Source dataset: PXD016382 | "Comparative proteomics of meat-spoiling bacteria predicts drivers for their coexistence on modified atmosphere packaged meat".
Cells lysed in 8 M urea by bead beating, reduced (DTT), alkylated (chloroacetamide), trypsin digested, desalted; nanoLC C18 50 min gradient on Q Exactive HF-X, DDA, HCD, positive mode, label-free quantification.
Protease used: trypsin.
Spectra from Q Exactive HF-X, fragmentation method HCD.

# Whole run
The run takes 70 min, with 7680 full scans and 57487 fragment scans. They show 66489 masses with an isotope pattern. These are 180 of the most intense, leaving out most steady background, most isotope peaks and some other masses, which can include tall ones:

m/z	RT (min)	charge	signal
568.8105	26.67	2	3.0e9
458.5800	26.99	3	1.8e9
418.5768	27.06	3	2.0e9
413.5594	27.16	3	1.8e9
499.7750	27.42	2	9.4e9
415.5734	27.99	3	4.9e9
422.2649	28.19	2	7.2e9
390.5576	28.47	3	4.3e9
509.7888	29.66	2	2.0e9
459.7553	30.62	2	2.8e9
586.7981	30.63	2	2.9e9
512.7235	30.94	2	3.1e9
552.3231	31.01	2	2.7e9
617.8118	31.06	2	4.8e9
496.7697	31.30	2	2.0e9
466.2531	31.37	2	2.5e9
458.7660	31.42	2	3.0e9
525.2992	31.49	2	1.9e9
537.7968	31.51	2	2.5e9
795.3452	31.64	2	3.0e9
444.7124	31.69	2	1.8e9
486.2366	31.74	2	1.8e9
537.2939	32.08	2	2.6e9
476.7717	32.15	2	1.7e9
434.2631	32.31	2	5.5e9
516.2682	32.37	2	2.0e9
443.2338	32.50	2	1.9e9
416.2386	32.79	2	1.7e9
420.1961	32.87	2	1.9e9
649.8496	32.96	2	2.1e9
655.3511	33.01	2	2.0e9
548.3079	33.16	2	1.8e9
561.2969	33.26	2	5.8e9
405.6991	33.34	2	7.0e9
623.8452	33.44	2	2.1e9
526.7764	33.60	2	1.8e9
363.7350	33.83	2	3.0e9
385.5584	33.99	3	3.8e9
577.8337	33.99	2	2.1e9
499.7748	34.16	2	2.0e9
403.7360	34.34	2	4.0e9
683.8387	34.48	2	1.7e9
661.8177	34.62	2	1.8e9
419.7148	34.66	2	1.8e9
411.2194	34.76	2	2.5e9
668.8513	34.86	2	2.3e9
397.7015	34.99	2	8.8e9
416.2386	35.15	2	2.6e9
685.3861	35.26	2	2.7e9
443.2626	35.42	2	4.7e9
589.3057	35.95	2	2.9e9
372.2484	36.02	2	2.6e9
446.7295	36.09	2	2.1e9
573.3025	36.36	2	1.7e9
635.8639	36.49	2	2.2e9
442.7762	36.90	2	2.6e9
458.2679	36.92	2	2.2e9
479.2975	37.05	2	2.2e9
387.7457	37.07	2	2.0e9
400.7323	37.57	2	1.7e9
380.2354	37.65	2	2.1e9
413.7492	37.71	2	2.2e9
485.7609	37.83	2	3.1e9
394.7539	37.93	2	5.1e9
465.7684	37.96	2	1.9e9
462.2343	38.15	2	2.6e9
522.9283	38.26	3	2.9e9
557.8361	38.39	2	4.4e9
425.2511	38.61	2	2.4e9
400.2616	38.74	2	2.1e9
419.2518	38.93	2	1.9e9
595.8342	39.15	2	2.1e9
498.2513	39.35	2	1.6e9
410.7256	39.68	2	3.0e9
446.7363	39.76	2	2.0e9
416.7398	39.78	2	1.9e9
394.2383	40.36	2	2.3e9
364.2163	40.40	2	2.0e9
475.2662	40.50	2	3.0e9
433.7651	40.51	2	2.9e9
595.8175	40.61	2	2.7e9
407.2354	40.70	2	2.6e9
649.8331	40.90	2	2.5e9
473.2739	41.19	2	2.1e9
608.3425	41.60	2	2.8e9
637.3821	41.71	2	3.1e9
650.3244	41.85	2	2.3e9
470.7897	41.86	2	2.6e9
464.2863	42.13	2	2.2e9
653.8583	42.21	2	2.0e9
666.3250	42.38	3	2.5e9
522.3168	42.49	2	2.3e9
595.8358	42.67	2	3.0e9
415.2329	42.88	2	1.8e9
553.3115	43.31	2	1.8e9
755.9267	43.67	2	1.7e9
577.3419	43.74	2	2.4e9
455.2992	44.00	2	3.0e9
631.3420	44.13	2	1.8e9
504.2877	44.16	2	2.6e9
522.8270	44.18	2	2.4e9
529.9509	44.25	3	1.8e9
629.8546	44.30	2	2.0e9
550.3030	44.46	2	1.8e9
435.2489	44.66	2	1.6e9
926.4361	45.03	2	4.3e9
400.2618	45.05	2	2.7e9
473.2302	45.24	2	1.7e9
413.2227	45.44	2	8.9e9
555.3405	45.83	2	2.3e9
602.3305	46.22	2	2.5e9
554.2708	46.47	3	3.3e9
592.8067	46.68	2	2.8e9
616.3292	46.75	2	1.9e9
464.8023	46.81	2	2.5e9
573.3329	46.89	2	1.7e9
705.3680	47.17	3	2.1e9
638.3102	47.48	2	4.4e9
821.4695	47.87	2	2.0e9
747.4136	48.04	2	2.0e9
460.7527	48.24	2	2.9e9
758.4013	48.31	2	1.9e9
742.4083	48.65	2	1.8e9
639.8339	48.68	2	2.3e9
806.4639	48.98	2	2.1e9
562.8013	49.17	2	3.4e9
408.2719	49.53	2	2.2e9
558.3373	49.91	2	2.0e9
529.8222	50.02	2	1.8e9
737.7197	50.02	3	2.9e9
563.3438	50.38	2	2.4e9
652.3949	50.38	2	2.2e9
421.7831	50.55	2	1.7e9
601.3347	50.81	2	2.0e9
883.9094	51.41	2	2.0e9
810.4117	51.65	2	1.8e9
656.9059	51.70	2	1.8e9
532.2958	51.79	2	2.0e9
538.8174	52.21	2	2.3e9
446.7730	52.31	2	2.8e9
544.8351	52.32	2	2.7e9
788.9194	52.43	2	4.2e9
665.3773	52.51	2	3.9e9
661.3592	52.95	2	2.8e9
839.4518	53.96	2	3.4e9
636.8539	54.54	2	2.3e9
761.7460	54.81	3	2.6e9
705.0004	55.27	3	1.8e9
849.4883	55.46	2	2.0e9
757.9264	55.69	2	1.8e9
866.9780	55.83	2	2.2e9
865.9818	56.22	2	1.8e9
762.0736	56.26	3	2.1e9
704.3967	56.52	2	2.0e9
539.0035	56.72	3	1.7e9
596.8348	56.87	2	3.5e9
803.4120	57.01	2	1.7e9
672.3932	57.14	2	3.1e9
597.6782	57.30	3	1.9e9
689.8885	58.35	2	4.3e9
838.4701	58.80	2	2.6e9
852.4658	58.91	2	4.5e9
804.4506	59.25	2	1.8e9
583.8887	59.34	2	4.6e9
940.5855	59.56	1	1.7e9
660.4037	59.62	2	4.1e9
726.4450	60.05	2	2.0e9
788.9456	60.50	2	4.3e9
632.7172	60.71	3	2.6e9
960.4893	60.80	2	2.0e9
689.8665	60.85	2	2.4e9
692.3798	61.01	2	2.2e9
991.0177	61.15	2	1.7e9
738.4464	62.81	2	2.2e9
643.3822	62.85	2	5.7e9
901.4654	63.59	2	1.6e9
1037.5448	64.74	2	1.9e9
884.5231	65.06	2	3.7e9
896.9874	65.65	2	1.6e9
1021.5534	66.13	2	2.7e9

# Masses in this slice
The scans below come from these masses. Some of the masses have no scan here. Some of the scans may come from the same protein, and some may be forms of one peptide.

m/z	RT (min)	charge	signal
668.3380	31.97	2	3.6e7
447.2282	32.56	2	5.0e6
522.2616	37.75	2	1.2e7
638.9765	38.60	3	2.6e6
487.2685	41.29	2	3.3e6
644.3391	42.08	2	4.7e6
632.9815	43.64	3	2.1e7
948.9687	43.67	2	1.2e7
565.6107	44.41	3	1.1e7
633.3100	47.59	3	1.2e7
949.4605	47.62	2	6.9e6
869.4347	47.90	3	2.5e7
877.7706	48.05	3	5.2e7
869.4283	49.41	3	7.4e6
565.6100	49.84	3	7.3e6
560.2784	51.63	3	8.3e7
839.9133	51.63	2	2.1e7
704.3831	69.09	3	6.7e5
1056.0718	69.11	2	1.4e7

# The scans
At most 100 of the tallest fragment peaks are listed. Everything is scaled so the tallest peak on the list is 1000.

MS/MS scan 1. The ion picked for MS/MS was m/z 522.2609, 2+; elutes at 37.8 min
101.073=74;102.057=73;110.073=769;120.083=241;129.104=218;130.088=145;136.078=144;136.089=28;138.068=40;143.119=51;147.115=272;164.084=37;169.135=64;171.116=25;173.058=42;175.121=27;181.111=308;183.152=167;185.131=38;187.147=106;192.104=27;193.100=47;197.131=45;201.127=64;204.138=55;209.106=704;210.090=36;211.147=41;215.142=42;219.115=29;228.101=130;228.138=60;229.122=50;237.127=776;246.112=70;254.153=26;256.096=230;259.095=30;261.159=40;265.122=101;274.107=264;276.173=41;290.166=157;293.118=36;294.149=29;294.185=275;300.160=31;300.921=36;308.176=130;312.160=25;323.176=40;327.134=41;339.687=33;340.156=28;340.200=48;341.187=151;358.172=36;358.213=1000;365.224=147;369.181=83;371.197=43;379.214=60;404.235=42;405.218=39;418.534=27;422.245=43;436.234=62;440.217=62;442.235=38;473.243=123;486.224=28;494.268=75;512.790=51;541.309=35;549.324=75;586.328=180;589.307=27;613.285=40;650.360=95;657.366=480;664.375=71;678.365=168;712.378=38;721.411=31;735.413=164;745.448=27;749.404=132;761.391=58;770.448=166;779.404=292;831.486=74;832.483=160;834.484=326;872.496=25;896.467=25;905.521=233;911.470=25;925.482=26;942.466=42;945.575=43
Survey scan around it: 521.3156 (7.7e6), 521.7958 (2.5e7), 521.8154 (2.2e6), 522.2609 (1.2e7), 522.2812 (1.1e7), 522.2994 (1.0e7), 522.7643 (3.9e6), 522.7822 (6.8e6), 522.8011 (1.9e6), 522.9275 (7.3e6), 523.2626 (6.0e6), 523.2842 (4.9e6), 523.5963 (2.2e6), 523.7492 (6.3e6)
Candidate peptides:
  TYEEVQFK (confidence 90%)
Labelled peaks: y1 at 147.115, y2 at 294.185, y3 at 422.245, y4²⁺ at 261.159, y5 at 650.360, y6 at 779.404, y7 at 942.466, b2 at 265.122, y1-H2O at 129.104, y1-NH3 at 130.088, y2-H2O at 276.173, y3-H2O at 404.235, y3-NH3 at 405.218, y6-H2O at 761.391, a2 at 237.127, internal-EEVQ at 486.224, imm(Q) at 101.073, imm(E) at 102.057, imm(F) at 120.083, imm(Y) at 136.078
Looks chimeric with: HAVAGIEAFK, 2+, precursor 521.80. Ions: b2 at 209.106, b3 at 308.176, y3 at 365.224, b4 at 379.214, b5 at 436.234, y4 at 494.268, b6 at 549.324, y6 at 664.375, b7 at 678.365, y7 at 735.413, b8 at 749.404, y8 at 834.484, y9 at 905.521

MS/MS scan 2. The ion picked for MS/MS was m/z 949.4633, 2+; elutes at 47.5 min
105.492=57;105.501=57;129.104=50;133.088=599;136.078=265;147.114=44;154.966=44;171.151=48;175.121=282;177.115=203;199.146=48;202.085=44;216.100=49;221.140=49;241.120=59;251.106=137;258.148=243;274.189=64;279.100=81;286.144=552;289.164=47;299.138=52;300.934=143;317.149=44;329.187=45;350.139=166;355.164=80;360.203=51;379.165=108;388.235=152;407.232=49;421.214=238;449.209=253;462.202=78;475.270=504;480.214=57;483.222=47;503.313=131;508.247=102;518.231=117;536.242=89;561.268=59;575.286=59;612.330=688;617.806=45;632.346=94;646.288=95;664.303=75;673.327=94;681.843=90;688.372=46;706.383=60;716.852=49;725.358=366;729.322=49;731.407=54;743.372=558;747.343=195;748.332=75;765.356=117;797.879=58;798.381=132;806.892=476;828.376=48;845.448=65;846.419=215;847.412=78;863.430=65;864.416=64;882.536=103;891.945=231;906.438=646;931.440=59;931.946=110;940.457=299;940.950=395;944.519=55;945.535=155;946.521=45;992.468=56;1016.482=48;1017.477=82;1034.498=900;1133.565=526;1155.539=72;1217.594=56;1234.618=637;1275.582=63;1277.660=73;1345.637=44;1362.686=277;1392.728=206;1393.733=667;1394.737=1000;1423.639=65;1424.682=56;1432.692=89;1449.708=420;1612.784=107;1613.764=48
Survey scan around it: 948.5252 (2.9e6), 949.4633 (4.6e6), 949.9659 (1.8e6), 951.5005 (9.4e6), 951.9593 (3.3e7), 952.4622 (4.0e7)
Candidate peptides:
  N[Deamidated]GIYSQTVQYMHSNVR (confidence 99%)
Labelled peaks: y1 at 175.121, y2 at 274.189, y3 at 388.235, y4 at 475.270, y5 at 612.330, y6 at 743.372, y7 at 906.438, y8 at 1034.498, y9 at 1133.565, y10 at 1234.618, y10²⁺ at 617.806, y11 at 1362.686, y11²⁺ at 681.843, y12 at 1449.708, y12²⁺ at 725.358, y13 at 1612.784, y13²⁺ at 806.892, y14²⁺ at 863.430, y15²⁺ at 891.945, b3 at 286.144, b4 at 449.209, b5 at 536.242, b6 at 664.303, b7 at 765.356, b8 at 864.416, b10 at 1155.539, b12 at 1423.639, y8-H2O at 1016.482, y8-NH3 at 1017.477, y10-NH3 at 1217.594, y11-NH3²⁺ at 673.327, y12-NH3 at 1432.692, y12-NH3²⁺ at 716.852, y13-H2O²⁺ at 797.879, y13-NH3²⁺ at 798.381, b5-H2O at 518.231, b6-H2O at 646.288, b7-H2O at 747.343, b7-NH3 at 748.332, a3 at 258.148, a4 at 421.214, a5 at 508.247, p-H2O²⁺ at 940.457, p-NH3²⁺ at 940.950, internal-SN at 202.085, internal-SQ at 216.100, internal-YS at 251.106, internal-SQT-H2O at 299.138, internal-SQT at 317.149, internal-QTV at 329.187, internal-YSQ at 379.165, internal-YSQT at 480.214, imm(Y) at 136.078

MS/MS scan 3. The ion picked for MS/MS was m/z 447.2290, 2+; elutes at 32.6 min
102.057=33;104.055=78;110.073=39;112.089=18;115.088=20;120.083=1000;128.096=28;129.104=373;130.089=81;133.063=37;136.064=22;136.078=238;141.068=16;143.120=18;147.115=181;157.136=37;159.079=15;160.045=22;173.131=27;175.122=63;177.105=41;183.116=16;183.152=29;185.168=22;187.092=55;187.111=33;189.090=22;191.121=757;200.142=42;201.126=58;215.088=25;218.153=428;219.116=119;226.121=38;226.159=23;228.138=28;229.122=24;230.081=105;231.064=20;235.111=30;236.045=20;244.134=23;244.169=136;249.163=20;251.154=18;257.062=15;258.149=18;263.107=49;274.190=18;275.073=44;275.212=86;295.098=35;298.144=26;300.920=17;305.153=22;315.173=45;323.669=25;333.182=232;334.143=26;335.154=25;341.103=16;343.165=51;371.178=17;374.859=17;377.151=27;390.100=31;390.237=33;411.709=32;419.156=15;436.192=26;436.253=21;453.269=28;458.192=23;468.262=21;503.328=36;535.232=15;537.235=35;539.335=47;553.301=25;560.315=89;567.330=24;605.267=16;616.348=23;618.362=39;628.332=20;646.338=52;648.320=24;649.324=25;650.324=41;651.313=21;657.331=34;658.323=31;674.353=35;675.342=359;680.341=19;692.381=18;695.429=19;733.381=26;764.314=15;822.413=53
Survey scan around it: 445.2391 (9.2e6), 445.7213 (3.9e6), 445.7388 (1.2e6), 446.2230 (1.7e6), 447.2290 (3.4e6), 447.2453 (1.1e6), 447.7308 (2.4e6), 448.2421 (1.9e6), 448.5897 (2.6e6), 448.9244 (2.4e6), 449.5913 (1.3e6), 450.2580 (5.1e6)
Candidate peptides:
  AFDNIN[Deamidated]AK (confidence 99%)
Labelled peaks: y1 at 147.115, y2 at 218.153, y3 at 333.182, y5 at 560.315, y6 at 675.342, y7 at 822.413, y7²⁺ at 411.709, b2 at 219.116, b3 at 334.143, y1-H2O at 129.104, y1-NH3 at 130.089, y2-H2O at 200.142, y2-NH3 at 201.126, y3-H2O at 315.173, y6-H2O at 657.331, a2 at 191.121, internal-NI at 228.138, internal-IN[Deamidated] at 229.122, internal-DN at 230.081, internal-FD-CO at 235.111, internal-FD at 263.107, internal-DNI at 343.165, internal-FDN at 377.151, internal-DNIN[Deamidated] at 458.192, imm(F) at 120.083

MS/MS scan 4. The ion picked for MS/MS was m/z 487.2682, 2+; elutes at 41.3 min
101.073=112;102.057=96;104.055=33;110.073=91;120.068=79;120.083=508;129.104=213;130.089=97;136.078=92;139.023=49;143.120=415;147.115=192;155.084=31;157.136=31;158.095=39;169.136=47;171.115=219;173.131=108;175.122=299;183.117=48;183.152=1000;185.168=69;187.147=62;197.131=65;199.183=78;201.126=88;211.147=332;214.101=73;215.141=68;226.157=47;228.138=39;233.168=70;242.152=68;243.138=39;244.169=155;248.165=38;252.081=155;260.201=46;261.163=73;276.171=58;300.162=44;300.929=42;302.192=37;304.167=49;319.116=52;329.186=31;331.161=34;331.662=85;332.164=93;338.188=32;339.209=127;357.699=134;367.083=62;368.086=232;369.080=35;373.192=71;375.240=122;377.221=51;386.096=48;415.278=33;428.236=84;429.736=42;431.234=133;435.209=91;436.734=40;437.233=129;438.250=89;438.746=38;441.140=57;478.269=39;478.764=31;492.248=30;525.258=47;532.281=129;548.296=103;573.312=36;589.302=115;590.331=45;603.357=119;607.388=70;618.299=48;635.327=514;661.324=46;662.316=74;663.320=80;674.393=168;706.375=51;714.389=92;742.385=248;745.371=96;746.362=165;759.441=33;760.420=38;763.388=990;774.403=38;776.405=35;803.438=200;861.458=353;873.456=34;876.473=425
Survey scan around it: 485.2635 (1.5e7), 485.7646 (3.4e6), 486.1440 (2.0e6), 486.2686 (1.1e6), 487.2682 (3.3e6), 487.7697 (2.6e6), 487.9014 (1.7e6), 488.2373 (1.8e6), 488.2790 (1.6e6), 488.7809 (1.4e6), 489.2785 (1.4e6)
Candidate peptides:
  PLQSLMER (confidence 99%)
Labelled peaks: y1 at 175.122, y2 at 304.167, y3 at 435.209, y4 at 548.296, y5 at 635.327, y6 at 763.388, y7 at 876.473, b2 at 211.147, b3 at 339.209, y1-NH3 at 158.095, y5-NH3 at 618.299, y6-H2O at 745.371, y6-NH3 at 746.362, y6-H2O²⁺ at 373.192, y7-H2O²⁺ at 429.736, a2 at 183.152, internal-LQS at 329.186, imm(Q) at 101.073, imm(E) at 102.057, imm(M) at 104.055

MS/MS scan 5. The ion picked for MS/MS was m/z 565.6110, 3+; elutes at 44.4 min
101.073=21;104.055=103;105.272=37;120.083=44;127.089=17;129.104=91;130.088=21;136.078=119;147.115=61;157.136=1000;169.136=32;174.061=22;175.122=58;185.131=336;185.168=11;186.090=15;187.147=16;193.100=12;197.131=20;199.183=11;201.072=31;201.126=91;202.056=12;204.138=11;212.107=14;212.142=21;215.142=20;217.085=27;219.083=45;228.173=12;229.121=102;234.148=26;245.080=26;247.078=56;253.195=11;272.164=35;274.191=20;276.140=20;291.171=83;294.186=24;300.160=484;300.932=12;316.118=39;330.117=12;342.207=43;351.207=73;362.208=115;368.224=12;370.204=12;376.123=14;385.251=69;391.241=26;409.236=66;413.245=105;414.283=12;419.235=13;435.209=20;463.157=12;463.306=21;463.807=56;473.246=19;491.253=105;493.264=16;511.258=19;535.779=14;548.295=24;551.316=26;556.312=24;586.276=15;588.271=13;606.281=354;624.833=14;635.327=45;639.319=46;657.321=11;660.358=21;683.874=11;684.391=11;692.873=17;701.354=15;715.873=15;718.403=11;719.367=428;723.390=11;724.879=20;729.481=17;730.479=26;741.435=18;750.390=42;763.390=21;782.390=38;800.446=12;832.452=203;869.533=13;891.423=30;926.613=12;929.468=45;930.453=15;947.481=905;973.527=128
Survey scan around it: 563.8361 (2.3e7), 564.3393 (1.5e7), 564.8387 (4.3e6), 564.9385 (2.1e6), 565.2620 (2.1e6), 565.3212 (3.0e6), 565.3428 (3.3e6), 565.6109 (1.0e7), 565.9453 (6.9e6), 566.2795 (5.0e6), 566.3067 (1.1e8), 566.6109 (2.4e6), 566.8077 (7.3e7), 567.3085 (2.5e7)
Relative to scan 4, this peptide measures about 721.29 Da heavier. The peaks in common include scan 4's y1, y3, y4, y5 and y6.
Candidate peptides:
  MDEAM[Oxidation]KPLQSLMER (confidence 90%)
Labelled peaks: y1 at 175.122, y3 at 435.209, y4 at 548.295, y5 at 635.327, y6 at 763.390, y8 at 973.527, y9²⁺ at 551.316, y10²⁺ at 624.833, y11²⁺ at 660.358, y12²⁺ at 724.879, y13²⁺ at 782.390, b2 at 247.078, b3 at 376.123, y12-CH4SO²⁺ at 692.873, y12-H2O²⁺ at 715.873, y13-CH4SO²⁺ at 750.390, a2 at 219.083, imm(Q) at 101.073, imm(M) at 104.055
Looks chimeric with: AIDLLDEAGSK, 2+, precursor 566.31. Ions: y1 at 147.115, b2 at 185.131, y2 at 234.148, y3 at 291.171, b3 at 300.160, y4 at 362.208, b4 at 413.245, y5 at 491.253, y6 at 606.281, y7 at 719.367, y8 at 832.452, y9 at 947.481

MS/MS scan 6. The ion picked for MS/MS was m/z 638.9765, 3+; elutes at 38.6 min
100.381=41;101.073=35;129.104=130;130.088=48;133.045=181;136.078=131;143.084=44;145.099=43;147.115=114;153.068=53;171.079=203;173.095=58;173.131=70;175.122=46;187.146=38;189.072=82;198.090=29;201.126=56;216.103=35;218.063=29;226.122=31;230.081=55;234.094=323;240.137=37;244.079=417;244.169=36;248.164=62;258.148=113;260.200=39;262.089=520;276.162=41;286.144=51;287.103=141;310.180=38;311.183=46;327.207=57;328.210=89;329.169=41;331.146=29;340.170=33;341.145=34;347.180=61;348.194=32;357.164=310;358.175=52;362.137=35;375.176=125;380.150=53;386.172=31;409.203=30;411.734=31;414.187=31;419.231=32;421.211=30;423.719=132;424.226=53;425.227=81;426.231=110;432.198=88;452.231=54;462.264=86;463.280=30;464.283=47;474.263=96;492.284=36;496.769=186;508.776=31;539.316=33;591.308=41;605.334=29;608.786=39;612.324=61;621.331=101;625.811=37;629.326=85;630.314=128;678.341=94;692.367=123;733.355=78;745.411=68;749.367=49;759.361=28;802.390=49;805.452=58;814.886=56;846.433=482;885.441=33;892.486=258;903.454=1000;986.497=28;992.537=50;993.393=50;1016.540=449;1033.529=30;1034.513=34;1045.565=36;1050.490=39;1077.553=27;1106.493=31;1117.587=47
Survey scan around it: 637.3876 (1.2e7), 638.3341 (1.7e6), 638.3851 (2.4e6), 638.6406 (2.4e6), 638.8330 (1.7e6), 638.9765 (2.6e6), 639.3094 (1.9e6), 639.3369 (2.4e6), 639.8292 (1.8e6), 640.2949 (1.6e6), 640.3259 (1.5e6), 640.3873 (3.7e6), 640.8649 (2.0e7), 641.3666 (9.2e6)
Candidate peptides:
  N[Deamidated]GIYSQTVQYM[Oxidation]HSNVR as its M+1 isotope (confidence 35%)
  something else (confidence 65%)
Labelled peaks: y1 at 175.122, y5 at 612.324, y6 at 759.361, y8 at 1050.490, y10²⁺ at 625.811, y12²⁺ at 733.355, y13²⁺ at 814.886, b3 at 286.144, y8-CH4SO at 986.497, a3 at 258.148, imm(Q) at 101.073, imm(Y) at 136.078

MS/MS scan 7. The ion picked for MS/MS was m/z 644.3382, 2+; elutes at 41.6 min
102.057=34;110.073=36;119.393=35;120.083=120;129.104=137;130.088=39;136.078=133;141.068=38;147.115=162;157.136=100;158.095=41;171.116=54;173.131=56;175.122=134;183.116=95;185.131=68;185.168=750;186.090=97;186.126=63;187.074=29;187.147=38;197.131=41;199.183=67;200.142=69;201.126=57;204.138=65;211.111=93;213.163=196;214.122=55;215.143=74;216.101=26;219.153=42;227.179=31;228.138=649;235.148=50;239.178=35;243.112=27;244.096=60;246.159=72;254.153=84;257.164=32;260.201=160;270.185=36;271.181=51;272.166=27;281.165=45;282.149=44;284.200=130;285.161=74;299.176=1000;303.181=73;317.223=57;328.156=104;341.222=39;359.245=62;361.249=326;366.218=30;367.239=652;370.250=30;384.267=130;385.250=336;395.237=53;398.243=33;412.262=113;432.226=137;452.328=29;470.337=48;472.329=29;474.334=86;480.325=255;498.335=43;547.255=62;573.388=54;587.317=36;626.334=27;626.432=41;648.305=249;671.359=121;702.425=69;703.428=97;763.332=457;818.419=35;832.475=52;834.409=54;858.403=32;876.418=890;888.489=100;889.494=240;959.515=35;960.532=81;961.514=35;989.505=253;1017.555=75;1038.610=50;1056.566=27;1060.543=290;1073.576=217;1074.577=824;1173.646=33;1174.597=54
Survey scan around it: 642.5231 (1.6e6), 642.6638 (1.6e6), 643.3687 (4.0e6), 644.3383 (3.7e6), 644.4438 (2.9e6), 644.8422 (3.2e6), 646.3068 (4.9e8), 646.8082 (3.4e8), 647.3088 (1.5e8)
Candidate peptides:
  LNAILDTDEGAR (confidence 99%)
Labelled peaks: y1 at 175.122, y2 at 246.159, y3 at 303.181, y4 at 432.226, y5 at 547.255, y6 at 648.305, y7 at 763.332, y8 at 876.418, y9 at 989.505, y10 at 1060.543, y11 at 1174.597, b2 at 228.138, b3 at 299.176, b4 at 412.262, y1-NH3 at 158.095, y8-H2O at 858.403, b2-NH3 at 211.111, b3-H2O at 281.165, b3-NH3 at 282.149, b4-NH3 at 395.237, a2 at 200.142, a3 at 271.181, a4 at 384.267, imm(E) at 102.057
Looks chimeric with: LVGGAGEETIIAR, 2+, precursor 643.37. Ions: b2 at 213.163, b3 at 270.185, y3 at 359.245, b5 at 398.243, y4 at 472.329, y6 at 702.425, y8 at 888.489, y11 at 1073.576

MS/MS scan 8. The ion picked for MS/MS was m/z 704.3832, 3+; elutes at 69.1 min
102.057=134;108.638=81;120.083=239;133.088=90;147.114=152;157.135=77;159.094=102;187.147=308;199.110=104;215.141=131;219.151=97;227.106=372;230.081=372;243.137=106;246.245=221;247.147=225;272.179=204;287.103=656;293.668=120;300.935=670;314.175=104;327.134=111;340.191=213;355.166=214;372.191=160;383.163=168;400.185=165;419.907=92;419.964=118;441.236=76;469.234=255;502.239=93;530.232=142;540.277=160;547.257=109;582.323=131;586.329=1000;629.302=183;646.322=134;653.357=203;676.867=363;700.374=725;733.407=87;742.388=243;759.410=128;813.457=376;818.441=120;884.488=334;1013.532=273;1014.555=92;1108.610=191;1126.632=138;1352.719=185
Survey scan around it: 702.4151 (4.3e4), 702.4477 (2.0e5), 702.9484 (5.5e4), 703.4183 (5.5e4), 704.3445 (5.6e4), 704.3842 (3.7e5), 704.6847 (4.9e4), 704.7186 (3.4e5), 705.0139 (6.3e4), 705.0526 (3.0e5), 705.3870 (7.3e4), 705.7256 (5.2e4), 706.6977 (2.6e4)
Candidate peptides:
  DNGLFVLPELEALNPDNLK (confidence 99%)
Labelled peaks: y1 at 147.114, y5 at 586.329, y5²⁺ at 293.668, y6 at 700.374, y7 at 813.457, y8 at 884.488, y9 at 1013.532, y10 at 1126.632, y12 at 1352.719, y12²⁺ at 676.867, y13²⁺ at 733.407, b2 at 230.081, b3 at 287.103, b4 at 400.185, b5 at 547.257, b6 at 646.322, b7 at 759.410, y10-H2O at 1108.610, b4-NH3 at 383.163, b5-NH3 at 530.232, b6-NH3 at 629.302, b7-NH3 at 742.388, a4 at 372.191, internal-PE-CO at 199.110, internal-EL-CO at 215.141, internal-FV-CO at 219.151, internal-PE at 227.106, internal-EL at 243.137, internal-FV at 247.147, internal-LEA at 314.175, internal-NPD at 327.134, internal-LPE at 340.191, internal-PELE at 469.234, internal-PELEA at 540.277, internal-PELEAL at 653.357, imm(E) at 102.057, imm(F) at 120.083

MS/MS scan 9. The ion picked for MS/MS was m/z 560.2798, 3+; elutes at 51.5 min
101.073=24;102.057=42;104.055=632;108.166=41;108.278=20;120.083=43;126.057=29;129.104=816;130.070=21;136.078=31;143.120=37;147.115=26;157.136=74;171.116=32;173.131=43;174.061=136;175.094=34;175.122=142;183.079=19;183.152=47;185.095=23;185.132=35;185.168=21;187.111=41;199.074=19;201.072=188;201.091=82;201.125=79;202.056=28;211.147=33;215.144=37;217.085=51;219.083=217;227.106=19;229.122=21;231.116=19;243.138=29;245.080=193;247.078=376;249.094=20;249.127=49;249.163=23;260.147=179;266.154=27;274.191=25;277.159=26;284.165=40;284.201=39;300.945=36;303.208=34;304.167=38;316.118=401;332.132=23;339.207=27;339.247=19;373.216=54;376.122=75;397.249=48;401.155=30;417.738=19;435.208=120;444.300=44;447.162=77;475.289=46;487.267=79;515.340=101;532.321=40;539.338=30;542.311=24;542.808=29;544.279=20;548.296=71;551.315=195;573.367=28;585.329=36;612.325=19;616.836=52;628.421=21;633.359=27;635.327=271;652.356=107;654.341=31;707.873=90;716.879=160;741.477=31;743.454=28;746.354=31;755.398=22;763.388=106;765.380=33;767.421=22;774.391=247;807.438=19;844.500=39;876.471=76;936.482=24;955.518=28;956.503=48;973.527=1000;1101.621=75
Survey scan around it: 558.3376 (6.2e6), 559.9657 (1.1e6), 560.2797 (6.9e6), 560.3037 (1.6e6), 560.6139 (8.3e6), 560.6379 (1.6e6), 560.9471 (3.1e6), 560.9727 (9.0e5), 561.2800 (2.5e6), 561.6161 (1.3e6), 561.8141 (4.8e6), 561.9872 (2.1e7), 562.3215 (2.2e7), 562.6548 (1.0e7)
Against scan 5, this peptide measures about 15.99 Da lighter. Shared peaks include that scan's b3, y1, y3, y4, y5, y6, y8 and y9²⁺. Moved by the same mass, divided by the ion's charge: scan 5's y10²⁺ to 616.836, y11²⁺ to 652.356, y12²⁺ to 716.879, y13²⁺ to 774.391.
Candidate peptides:
  MDEAMKPLQSLMER (confidence 99%)
Labelled peaks: y1 at 175.122, y2 at 304.167, y3 at 435.208, y4 at 548.296, y5 at 635.327, y6 at 763.388, y7 at 876.471, y8 at 973.527, y8²⁺ at 487.267, y9 at 1101.621, y9²⁺ at 551.315, y10²⁺ at 616.836, y11²⁺ at 652.356, y12²⁺ at 716.879, y13²⁺ at 774.391, b2 at 247.078, b3 at 376.122, b4 at 447.162, y6-NH3 at 746.354, y8-H2O at 955.518, y8-NH3 at 956.503, y9-H2O²⁺ at 542.311, y9-NH3²⁺ at 542.808, y12-H2O²⁺ at 707.873, y13-H2O²⁺ at 765.380, a2 at 219.083, internal-SL-CO at 173.131, internal-EA-H2O at 183.079, internal-PL-CO at 183.152, internal-EA at 201.091, internal-SL at 201.125, internal-PL at 211.147, internal-DE-CO at 217.085, internal-DE at 245.080, internal-MK at 260.147, internal-DEA at 316.118, internal-EAM at 332.132, internal-PLQ at 339.207, internal-KPL at 339.247, imm(Q) at 101.073, imm(E) at 102.057, imm(M) at 104.055

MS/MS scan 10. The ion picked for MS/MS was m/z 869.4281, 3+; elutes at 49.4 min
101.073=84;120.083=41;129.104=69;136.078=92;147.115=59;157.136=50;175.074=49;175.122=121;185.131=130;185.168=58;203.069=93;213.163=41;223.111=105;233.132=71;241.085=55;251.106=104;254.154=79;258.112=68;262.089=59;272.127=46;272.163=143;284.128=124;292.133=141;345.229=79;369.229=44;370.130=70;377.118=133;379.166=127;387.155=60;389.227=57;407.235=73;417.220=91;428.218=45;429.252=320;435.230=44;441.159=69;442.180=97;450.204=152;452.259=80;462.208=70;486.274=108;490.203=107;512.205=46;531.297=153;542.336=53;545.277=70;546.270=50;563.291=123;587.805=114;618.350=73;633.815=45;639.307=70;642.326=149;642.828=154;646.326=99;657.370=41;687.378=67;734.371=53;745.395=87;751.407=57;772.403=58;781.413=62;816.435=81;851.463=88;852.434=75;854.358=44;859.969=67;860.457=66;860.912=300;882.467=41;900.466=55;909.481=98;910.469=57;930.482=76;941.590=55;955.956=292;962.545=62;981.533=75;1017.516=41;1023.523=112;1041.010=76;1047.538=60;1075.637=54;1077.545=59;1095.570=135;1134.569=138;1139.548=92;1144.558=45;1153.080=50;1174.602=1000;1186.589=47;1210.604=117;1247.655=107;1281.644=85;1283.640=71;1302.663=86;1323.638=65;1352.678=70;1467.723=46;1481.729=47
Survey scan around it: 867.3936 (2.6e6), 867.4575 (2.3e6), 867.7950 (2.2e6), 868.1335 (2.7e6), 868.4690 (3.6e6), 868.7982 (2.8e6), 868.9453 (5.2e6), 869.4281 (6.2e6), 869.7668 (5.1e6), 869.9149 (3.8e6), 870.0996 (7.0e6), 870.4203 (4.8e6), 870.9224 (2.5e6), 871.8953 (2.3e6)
Candidate peptides:
  DSVN[Deamidated]GVLTHNTPSPYNGTTFENIK (confidence 90%)
Labelled peaks: y1 at 147.115, y6 at 751.407, y8 at 909.481, y9 at 1023.523, y10 at 1186.589, y11 at 1283.640, y11²⁺ at 642.326, y13 at 1467.723, y13²⁺ at 734.371, y18²⁺ at 1017.516, y20²⁺ at 1095.570, y21²⁺ at 1153.080, b2 at 203.069, b11 at 1139.548, b13 at 1323.638, y1-H2O at 129.104, y11-NH3²⁺ at 633.815, y12-H2O at 1352.678, y21-NH3²⁺ at 1144.558, b3-H2O at 284.128, a2 at 175.074, imm(F) at 120.083, imm(Y) at 136.078, y11²⁺ M+1 at 642.828

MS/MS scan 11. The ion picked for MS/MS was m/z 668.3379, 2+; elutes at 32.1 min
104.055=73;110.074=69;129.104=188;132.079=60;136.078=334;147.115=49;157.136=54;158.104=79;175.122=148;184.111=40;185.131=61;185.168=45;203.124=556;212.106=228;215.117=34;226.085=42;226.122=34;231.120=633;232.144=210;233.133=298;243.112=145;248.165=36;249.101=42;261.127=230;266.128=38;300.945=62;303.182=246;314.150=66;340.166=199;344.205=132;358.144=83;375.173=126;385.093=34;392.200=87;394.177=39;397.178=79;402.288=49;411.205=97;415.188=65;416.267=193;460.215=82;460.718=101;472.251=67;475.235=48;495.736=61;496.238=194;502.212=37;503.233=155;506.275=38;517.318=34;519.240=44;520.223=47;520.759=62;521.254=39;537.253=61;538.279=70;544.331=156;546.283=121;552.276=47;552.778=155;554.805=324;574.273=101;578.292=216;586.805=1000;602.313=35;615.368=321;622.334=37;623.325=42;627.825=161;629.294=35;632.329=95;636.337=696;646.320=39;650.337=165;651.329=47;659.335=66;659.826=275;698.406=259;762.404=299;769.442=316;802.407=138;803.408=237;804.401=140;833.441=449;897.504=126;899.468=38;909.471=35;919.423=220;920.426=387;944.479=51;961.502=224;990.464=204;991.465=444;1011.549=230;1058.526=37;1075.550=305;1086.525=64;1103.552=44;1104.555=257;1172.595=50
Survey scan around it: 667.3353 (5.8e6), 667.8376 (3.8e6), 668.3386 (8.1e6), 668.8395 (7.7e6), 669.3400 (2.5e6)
Candidate peptides:
  YPNQAM[Oxidation]AQLAGR (confidence 99%)
Labelled peaks: y1 at 175.122, y2 at 232.144, y3 at 303.182, y4 at 416.267, y5 at 544.331, y6 at 615.368, y7 at 762.404, y8 at 833.441, y9 at 961.502, y10 at 1075.550, y10²⁺ at 538.279, y11 at 1172.595, y11²⁺ at 586.805, b2 at 261.127, b3 at 375.173, b4 at 503.233, b5 at 574.273, y2-NH3 at 215.117, y7-CH4SO at 698.406, y8-CH4SO at 769.442, y9-CH4SO at 897.504, y9-NH3 at 944.479, y10-CH4SO at 1011.549, y10-NH3 at 1058.526, y10-CH4SO²⁺ at 506.275, y11-CH4SO²⁺ at 554.805, y11-NH3²⁺ at 578.292, b3-NH3 at 358.144, b10-H2O at 1086.525, a2 at 233.133, a4 at 475.235, p-CH4SO²⁺ at 636.337, p-H2O²⁺ at 659.335, p-NH3²⁺ at 659.826, internal-NQA at 314.150, internal-PNQ at 340.166, internal-PNQA at 411.205, imm(M) at 104.055, imm(Y) at 136.078

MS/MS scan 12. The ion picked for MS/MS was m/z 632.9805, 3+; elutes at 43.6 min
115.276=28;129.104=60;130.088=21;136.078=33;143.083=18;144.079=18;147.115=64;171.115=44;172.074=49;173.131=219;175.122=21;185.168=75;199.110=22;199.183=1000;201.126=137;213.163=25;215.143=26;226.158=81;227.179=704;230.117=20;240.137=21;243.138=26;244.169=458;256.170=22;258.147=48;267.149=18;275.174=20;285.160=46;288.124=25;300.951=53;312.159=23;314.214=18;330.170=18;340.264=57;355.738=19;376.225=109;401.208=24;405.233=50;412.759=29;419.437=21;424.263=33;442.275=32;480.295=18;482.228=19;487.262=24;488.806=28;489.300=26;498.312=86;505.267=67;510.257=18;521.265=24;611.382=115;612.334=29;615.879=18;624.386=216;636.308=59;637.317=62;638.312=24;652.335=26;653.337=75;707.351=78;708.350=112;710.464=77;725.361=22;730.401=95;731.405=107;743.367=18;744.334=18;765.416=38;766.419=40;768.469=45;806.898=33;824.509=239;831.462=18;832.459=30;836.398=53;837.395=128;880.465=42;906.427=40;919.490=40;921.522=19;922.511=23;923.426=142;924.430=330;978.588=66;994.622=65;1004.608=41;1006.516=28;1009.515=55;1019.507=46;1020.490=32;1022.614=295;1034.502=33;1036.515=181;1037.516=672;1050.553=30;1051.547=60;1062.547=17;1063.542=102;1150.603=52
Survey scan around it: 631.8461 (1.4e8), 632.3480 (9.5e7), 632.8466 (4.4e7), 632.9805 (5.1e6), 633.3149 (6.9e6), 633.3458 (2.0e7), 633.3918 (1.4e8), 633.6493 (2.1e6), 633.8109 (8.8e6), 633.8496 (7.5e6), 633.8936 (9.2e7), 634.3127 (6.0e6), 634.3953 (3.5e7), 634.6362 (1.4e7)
Compared with scan 2, this peptide measures about 0.99 Da lighter. Shared peaks include that scan's y1, y5, y6, y7, y8, y12²⁺ and y13²⁺. Shifted by that mass: scan 2's b3 to 285.160.
Candidate peptides:
  NGIYSQTVQYMHSNVR (confidence 90%)
Labelled peaks: y1 at 175.122, y5 at 612.334, y6 at 743.367, y7 at 906.427, y8 at 1034.502, y12²⁺ at 725.361, y13²⁺ at 806.898, b2 at 172.074, b3 at 285.160, b3-H2O at 267.149, a2 at 144.079, imm(Y) at 136.078

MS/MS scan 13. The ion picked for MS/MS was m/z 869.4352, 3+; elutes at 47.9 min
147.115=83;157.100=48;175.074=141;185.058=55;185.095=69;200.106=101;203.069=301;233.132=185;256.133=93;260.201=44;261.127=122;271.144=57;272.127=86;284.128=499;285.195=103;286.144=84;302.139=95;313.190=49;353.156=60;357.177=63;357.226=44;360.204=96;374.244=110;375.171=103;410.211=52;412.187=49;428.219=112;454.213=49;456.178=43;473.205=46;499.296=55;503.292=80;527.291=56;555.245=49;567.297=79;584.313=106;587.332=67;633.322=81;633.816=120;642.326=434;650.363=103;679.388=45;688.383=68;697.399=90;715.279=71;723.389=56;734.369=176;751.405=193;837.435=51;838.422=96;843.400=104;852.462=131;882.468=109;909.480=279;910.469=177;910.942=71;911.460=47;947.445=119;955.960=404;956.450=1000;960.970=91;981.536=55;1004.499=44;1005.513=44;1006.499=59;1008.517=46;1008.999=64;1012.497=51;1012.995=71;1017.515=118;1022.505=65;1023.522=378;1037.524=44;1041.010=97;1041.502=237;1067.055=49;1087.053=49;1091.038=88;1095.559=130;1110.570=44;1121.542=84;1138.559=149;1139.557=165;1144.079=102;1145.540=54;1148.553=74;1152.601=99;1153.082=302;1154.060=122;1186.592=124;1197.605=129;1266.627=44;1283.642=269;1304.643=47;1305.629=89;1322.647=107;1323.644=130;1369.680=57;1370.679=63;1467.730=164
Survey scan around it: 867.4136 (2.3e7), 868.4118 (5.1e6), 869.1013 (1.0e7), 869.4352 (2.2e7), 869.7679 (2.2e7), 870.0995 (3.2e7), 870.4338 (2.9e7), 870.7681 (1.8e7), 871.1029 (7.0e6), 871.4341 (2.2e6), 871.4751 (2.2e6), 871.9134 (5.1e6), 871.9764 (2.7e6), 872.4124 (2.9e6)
Candidate peptides:
  DSVNGVLTHNTPSPYNGTTFENIK as its M+1 isotope (confidence 95%)
Labelled peaks: y1 at 147.115, y2 at 260.201, y3 at 374.244, y4 at 503.292, y5 at 650.363, y6 at 751.405, y7 at 852.462, y8 at 909.480, y9 at 1023.522, y10 at 1186.592, y11 at 1283.642, y11²⁺ at 642.326, y12 at 1370.679, y13 at 1467.730, y13²⁺ at 734.369, y17²⁺ at 960.970, y18²⁺ at 1017.515, y19²⁺ at 1067.055, y20²⁺ at 1095.559, b2 at 203.069, b3 at 302.139, b5 at 473.205, b10 at 1037.524, b11 at 1138.559, b13 at 1322.647, y9-H2O at 1005.513, y9-NH3 at 1006.499, y11-NH3 at 1266.627, y11-NH3²⁺ at 633.816, y18-H2O²⁺ at 1008.517, y18-NH3²⁺ at 1008.999, y20-NH3²⁺ at 1087.053, y21-NH3²⁺ at 1144.079, b2-H2O at 185.058, b3-H2O at 284.128, b5-NH3 at 456.178, b6-NH3 at 555.245, b11-NH3 at 1121.542, b13-H2O at 1304.643, b13-NH3 at 1305.629, a2 at 175.074, a11 at 1110.570, internal-GV at 157.100, internal-PS at 185.095, internal-PY-CO at 233.132, internal-PY at 261.127, internal-VNG at 271.144, internal-TPS at 286.144, internal-PYN at 375.171, internal-THNT at 454.213, b11 M+1 at 1139.557, b13 M+1 at 1323.644

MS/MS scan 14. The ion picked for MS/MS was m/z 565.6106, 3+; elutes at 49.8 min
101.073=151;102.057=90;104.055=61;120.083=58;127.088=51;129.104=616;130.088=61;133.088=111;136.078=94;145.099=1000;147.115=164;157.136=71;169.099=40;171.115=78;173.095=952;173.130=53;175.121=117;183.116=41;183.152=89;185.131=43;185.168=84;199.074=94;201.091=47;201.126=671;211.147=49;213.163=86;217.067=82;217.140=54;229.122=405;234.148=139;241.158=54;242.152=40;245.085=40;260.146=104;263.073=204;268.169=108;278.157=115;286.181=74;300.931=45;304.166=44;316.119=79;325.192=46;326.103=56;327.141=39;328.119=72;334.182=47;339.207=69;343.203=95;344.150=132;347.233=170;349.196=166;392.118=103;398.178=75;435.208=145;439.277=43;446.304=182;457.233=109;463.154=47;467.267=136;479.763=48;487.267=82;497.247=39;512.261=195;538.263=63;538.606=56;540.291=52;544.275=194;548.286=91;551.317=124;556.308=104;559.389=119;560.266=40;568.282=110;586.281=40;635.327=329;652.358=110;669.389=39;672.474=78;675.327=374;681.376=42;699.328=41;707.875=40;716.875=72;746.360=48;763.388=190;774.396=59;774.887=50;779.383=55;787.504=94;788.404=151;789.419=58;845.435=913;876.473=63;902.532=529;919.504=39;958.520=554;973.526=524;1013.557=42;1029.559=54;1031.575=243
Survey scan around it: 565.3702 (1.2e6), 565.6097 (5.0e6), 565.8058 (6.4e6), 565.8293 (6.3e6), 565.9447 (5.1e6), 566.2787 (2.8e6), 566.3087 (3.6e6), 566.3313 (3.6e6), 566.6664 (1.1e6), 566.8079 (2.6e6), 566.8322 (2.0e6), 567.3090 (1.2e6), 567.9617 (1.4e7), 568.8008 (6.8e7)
The same precursor as scan 5, but 5 min later. A modification may sit on another residue here, which would move the fragments between the two sites. Shared peaks include that scan's y1, y3, y5, y6, y8 and y9²⁺.
Candidate peptides:
  M[Oxidation]DEAMKPLQSLMER (confidence 99%)
Labelled peaks: y1 at 175.121, y2 at 304.166, y3 at 435.208, y5 at 635.327, y6 at 763.388, y7 at 876.473, y8 at 973.526, y8²⁺ at 487.267, y9²⁺ at 551.317, y11²⁺ at 652.358, y12²⁺ at 716.875, y13²⁺ at 774.396, b2 at 263.073, b3 at 392.118, b4 at 463.154, y6-NH3 at 746.360, y12-H2O²⁺ at 707.875, b2-CH4SO at 199.074, b3-CH4SO at 328.119, p-CH4SO³⁺ at 544.275, imm(Q) at 101.073, imm(E) at 102.057, imm(M) at 104.055
Looks chimeric with: TALGIYYAMK, 2+, precursor 565.81. Ions: y1 at 147.115, b2 at 173.095, y2 at 278.157, b3 at 286.181, b4 at 343.203, y3 at 349.196, y4 at 512.261, y5 at 675.327, y7 at 845.435, y8 at 958.520, y9 at 1029.559

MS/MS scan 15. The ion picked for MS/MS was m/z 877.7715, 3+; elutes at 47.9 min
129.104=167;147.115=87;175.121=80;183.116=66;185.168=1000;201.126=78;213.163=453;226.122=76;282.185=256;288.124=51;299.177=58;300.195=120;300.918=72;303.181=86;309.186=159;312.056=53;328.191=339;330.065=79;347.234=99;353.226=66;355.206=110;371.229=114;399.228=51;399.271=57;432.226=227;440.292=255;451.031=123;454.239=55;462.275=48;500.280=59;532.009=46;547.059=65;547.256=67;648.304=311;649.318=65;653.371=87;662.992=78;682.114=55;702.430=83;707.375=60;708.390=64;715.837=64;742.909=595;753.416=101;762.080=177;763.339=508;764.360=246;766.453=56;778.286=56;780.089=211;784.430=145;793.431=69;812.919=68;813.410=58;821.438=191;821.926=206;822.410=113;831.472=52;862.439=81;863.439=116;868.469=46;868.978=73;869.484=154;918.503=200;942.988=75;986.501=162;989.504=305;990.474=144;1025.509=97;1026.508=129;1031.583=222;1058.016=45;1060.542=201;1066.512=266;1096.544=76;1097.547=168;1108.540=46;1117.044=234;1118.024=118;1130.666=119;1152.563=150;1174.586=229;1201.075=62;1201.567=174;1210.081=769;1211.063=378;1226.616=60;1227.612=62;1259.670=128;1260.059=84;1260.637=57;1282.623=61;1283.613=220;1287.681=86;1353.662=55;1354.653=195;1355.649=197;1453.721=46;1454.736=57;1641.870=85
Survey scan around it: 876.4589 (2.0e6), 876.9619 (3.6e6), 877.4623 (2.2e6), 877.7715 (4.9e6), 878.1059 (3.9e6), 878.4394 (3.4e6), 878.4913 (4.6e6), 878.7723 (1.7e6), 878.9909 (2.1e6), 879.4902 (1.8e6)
Compared with scan 7, the neutral mass is about 1343.63 Da heavier. The peaks in common include that scan's y3, y4, y5, y6, y7, y9, y10 and y11.
Candidate peptides:
  IVDATC[Carbamidomethyl]SNEPEKLNAILDTDEGAR (confidence 99%)
Labelled peaks: y1 at 175.121, y3 at 303.181, y4 at 432.226, y5 at 547.256, y6 at 648.304, y7 at 763.339, y9 at 989.504, y10 at 1060.542, y11 at 1174.586, y12 at 1287.681, y13²⁺ at 708.390, y15 at 1641.870, y15²⁺ at 821.438, y17²⁺ at 942.988, y18²⁺ at 986.501, y19²⁺ at 1066.512, y20²⁺ at 1117.044, y21²⁺ at 1152.563, y22²⁺ at 1210.081, b2 at 213.163, b3 at 328.191, b4 at 399.228, b5 at 500.280, y15-NH3²⁺ at 812.919, y22-H2O²⁺ at 1201.075, y22-NH3²⁺ at 1201.567, a2 at 185.168, a3 at 300.195, internal-DAT at 288.124, internal-LNA at 299.177, internal-PEK at 355.206, internal-PEKLNA at 653.371
Looks chimeric with: IGTPQEVLSEGQAVTVK, 2+, precursor 878.49. Ions: y1 at 147.115, y3 at 347.234, y7 at 702.430, y8 at 831.472, y9 at 918.503, y10 at 1031.583

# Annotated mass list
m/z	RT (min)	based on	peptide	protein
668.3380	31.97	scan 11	YPNQAM[Oxidation]AQLAGR	Aminopeptidase (A0A1D2L015)
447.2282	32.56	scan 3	AFDNIN[Deamidated]AK	Aminopeptidase (A0A1D2L015)
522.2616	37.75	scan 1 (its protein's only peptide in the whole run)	TYEEVQFK	DUF1093 domain-containing protein (A0A1D2JY25) (rests on one peptide)
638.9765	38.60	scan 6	N[Deamidated]GIYSQTVQYM[Oxidation]HSNVR as its M+1 isotope (only a guess)	Aminopeptidase (A0A1D2L015), if the peptide is right
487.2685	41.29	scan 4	PLQSLMER	Aminopeptidase (A0A1D2L015)
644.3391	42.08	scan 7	LNAILDTDEGAR	Aminopeptidase (A0A1D2L015)
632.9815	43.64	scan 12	NGIYSQTVQYMHSNVR	Aminopeptidase (A0A1D2L015)
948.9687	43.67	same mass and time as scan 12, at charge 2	NGIYSQTVQYMHSNVR	Aminopeptidase (A0A1D2L015)
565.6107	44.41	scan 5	MDEAM[Oxidation]KPLQSLMER	Aminopeptidase (A0A1D2L015)
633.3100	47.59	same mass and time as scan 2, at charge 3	N[Deamidated]GIYSQTVQYMHSNVR	Aminopeptidase (A0A1D2L015)
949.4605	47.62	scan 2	N[Deamidated]GIYSQTVQYMHSNVR	Aminopeptidase (A0A1D2L015)
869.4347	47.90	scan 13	DSVNGVLTHNTPSPYNGTTFENIK as its M+1 isotope	Aminopeptidase (A0A1D2L015)
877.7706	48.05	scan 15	IVDATC[Carbamidomethyl]SNEPEKLNAILDTDEGAR	Aminopeptidase (A0A1D2L015)
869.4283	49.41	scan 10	DSVN[Deamidated]GVLTHNTPSPYNGTTFENIK	Aminopeptidase (A0A1D2L015)
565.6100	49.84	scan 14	M[Oxidation]DEAMKPLQSLMER	Aminopeptidase (A0A1D2L015)
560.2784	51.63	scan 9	MDEAMKPLQSLMER	Aminopeptidase (A0A1D2L015)
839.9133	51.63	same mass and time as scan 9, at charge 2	MDEAMKPLQSLMER	Aminopeptidase (A0A1D2L015)
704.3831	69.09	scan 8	DNGLFVLPELEALNPDNLK	Aminopeptidase (A0A1D2L015)
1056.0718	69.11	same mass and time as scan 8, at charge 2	DNGLFVLPELEALNPDNLK	Aminopeptidase (A0A1D2L015)

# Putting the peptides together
- Scans 2, 3, 4, 5, 7, 8, 9, 10, 11, 12, 13, 14 and 15: 9 peptides of Aminopeptidase (BTBSAS_200005, A0A1D2L015). These scans cover residues 96-103, 111-126, 137-148, 168-181, 224-247, 255-278 and 353-371 of its 371 residues. Scan 6 may belong here too.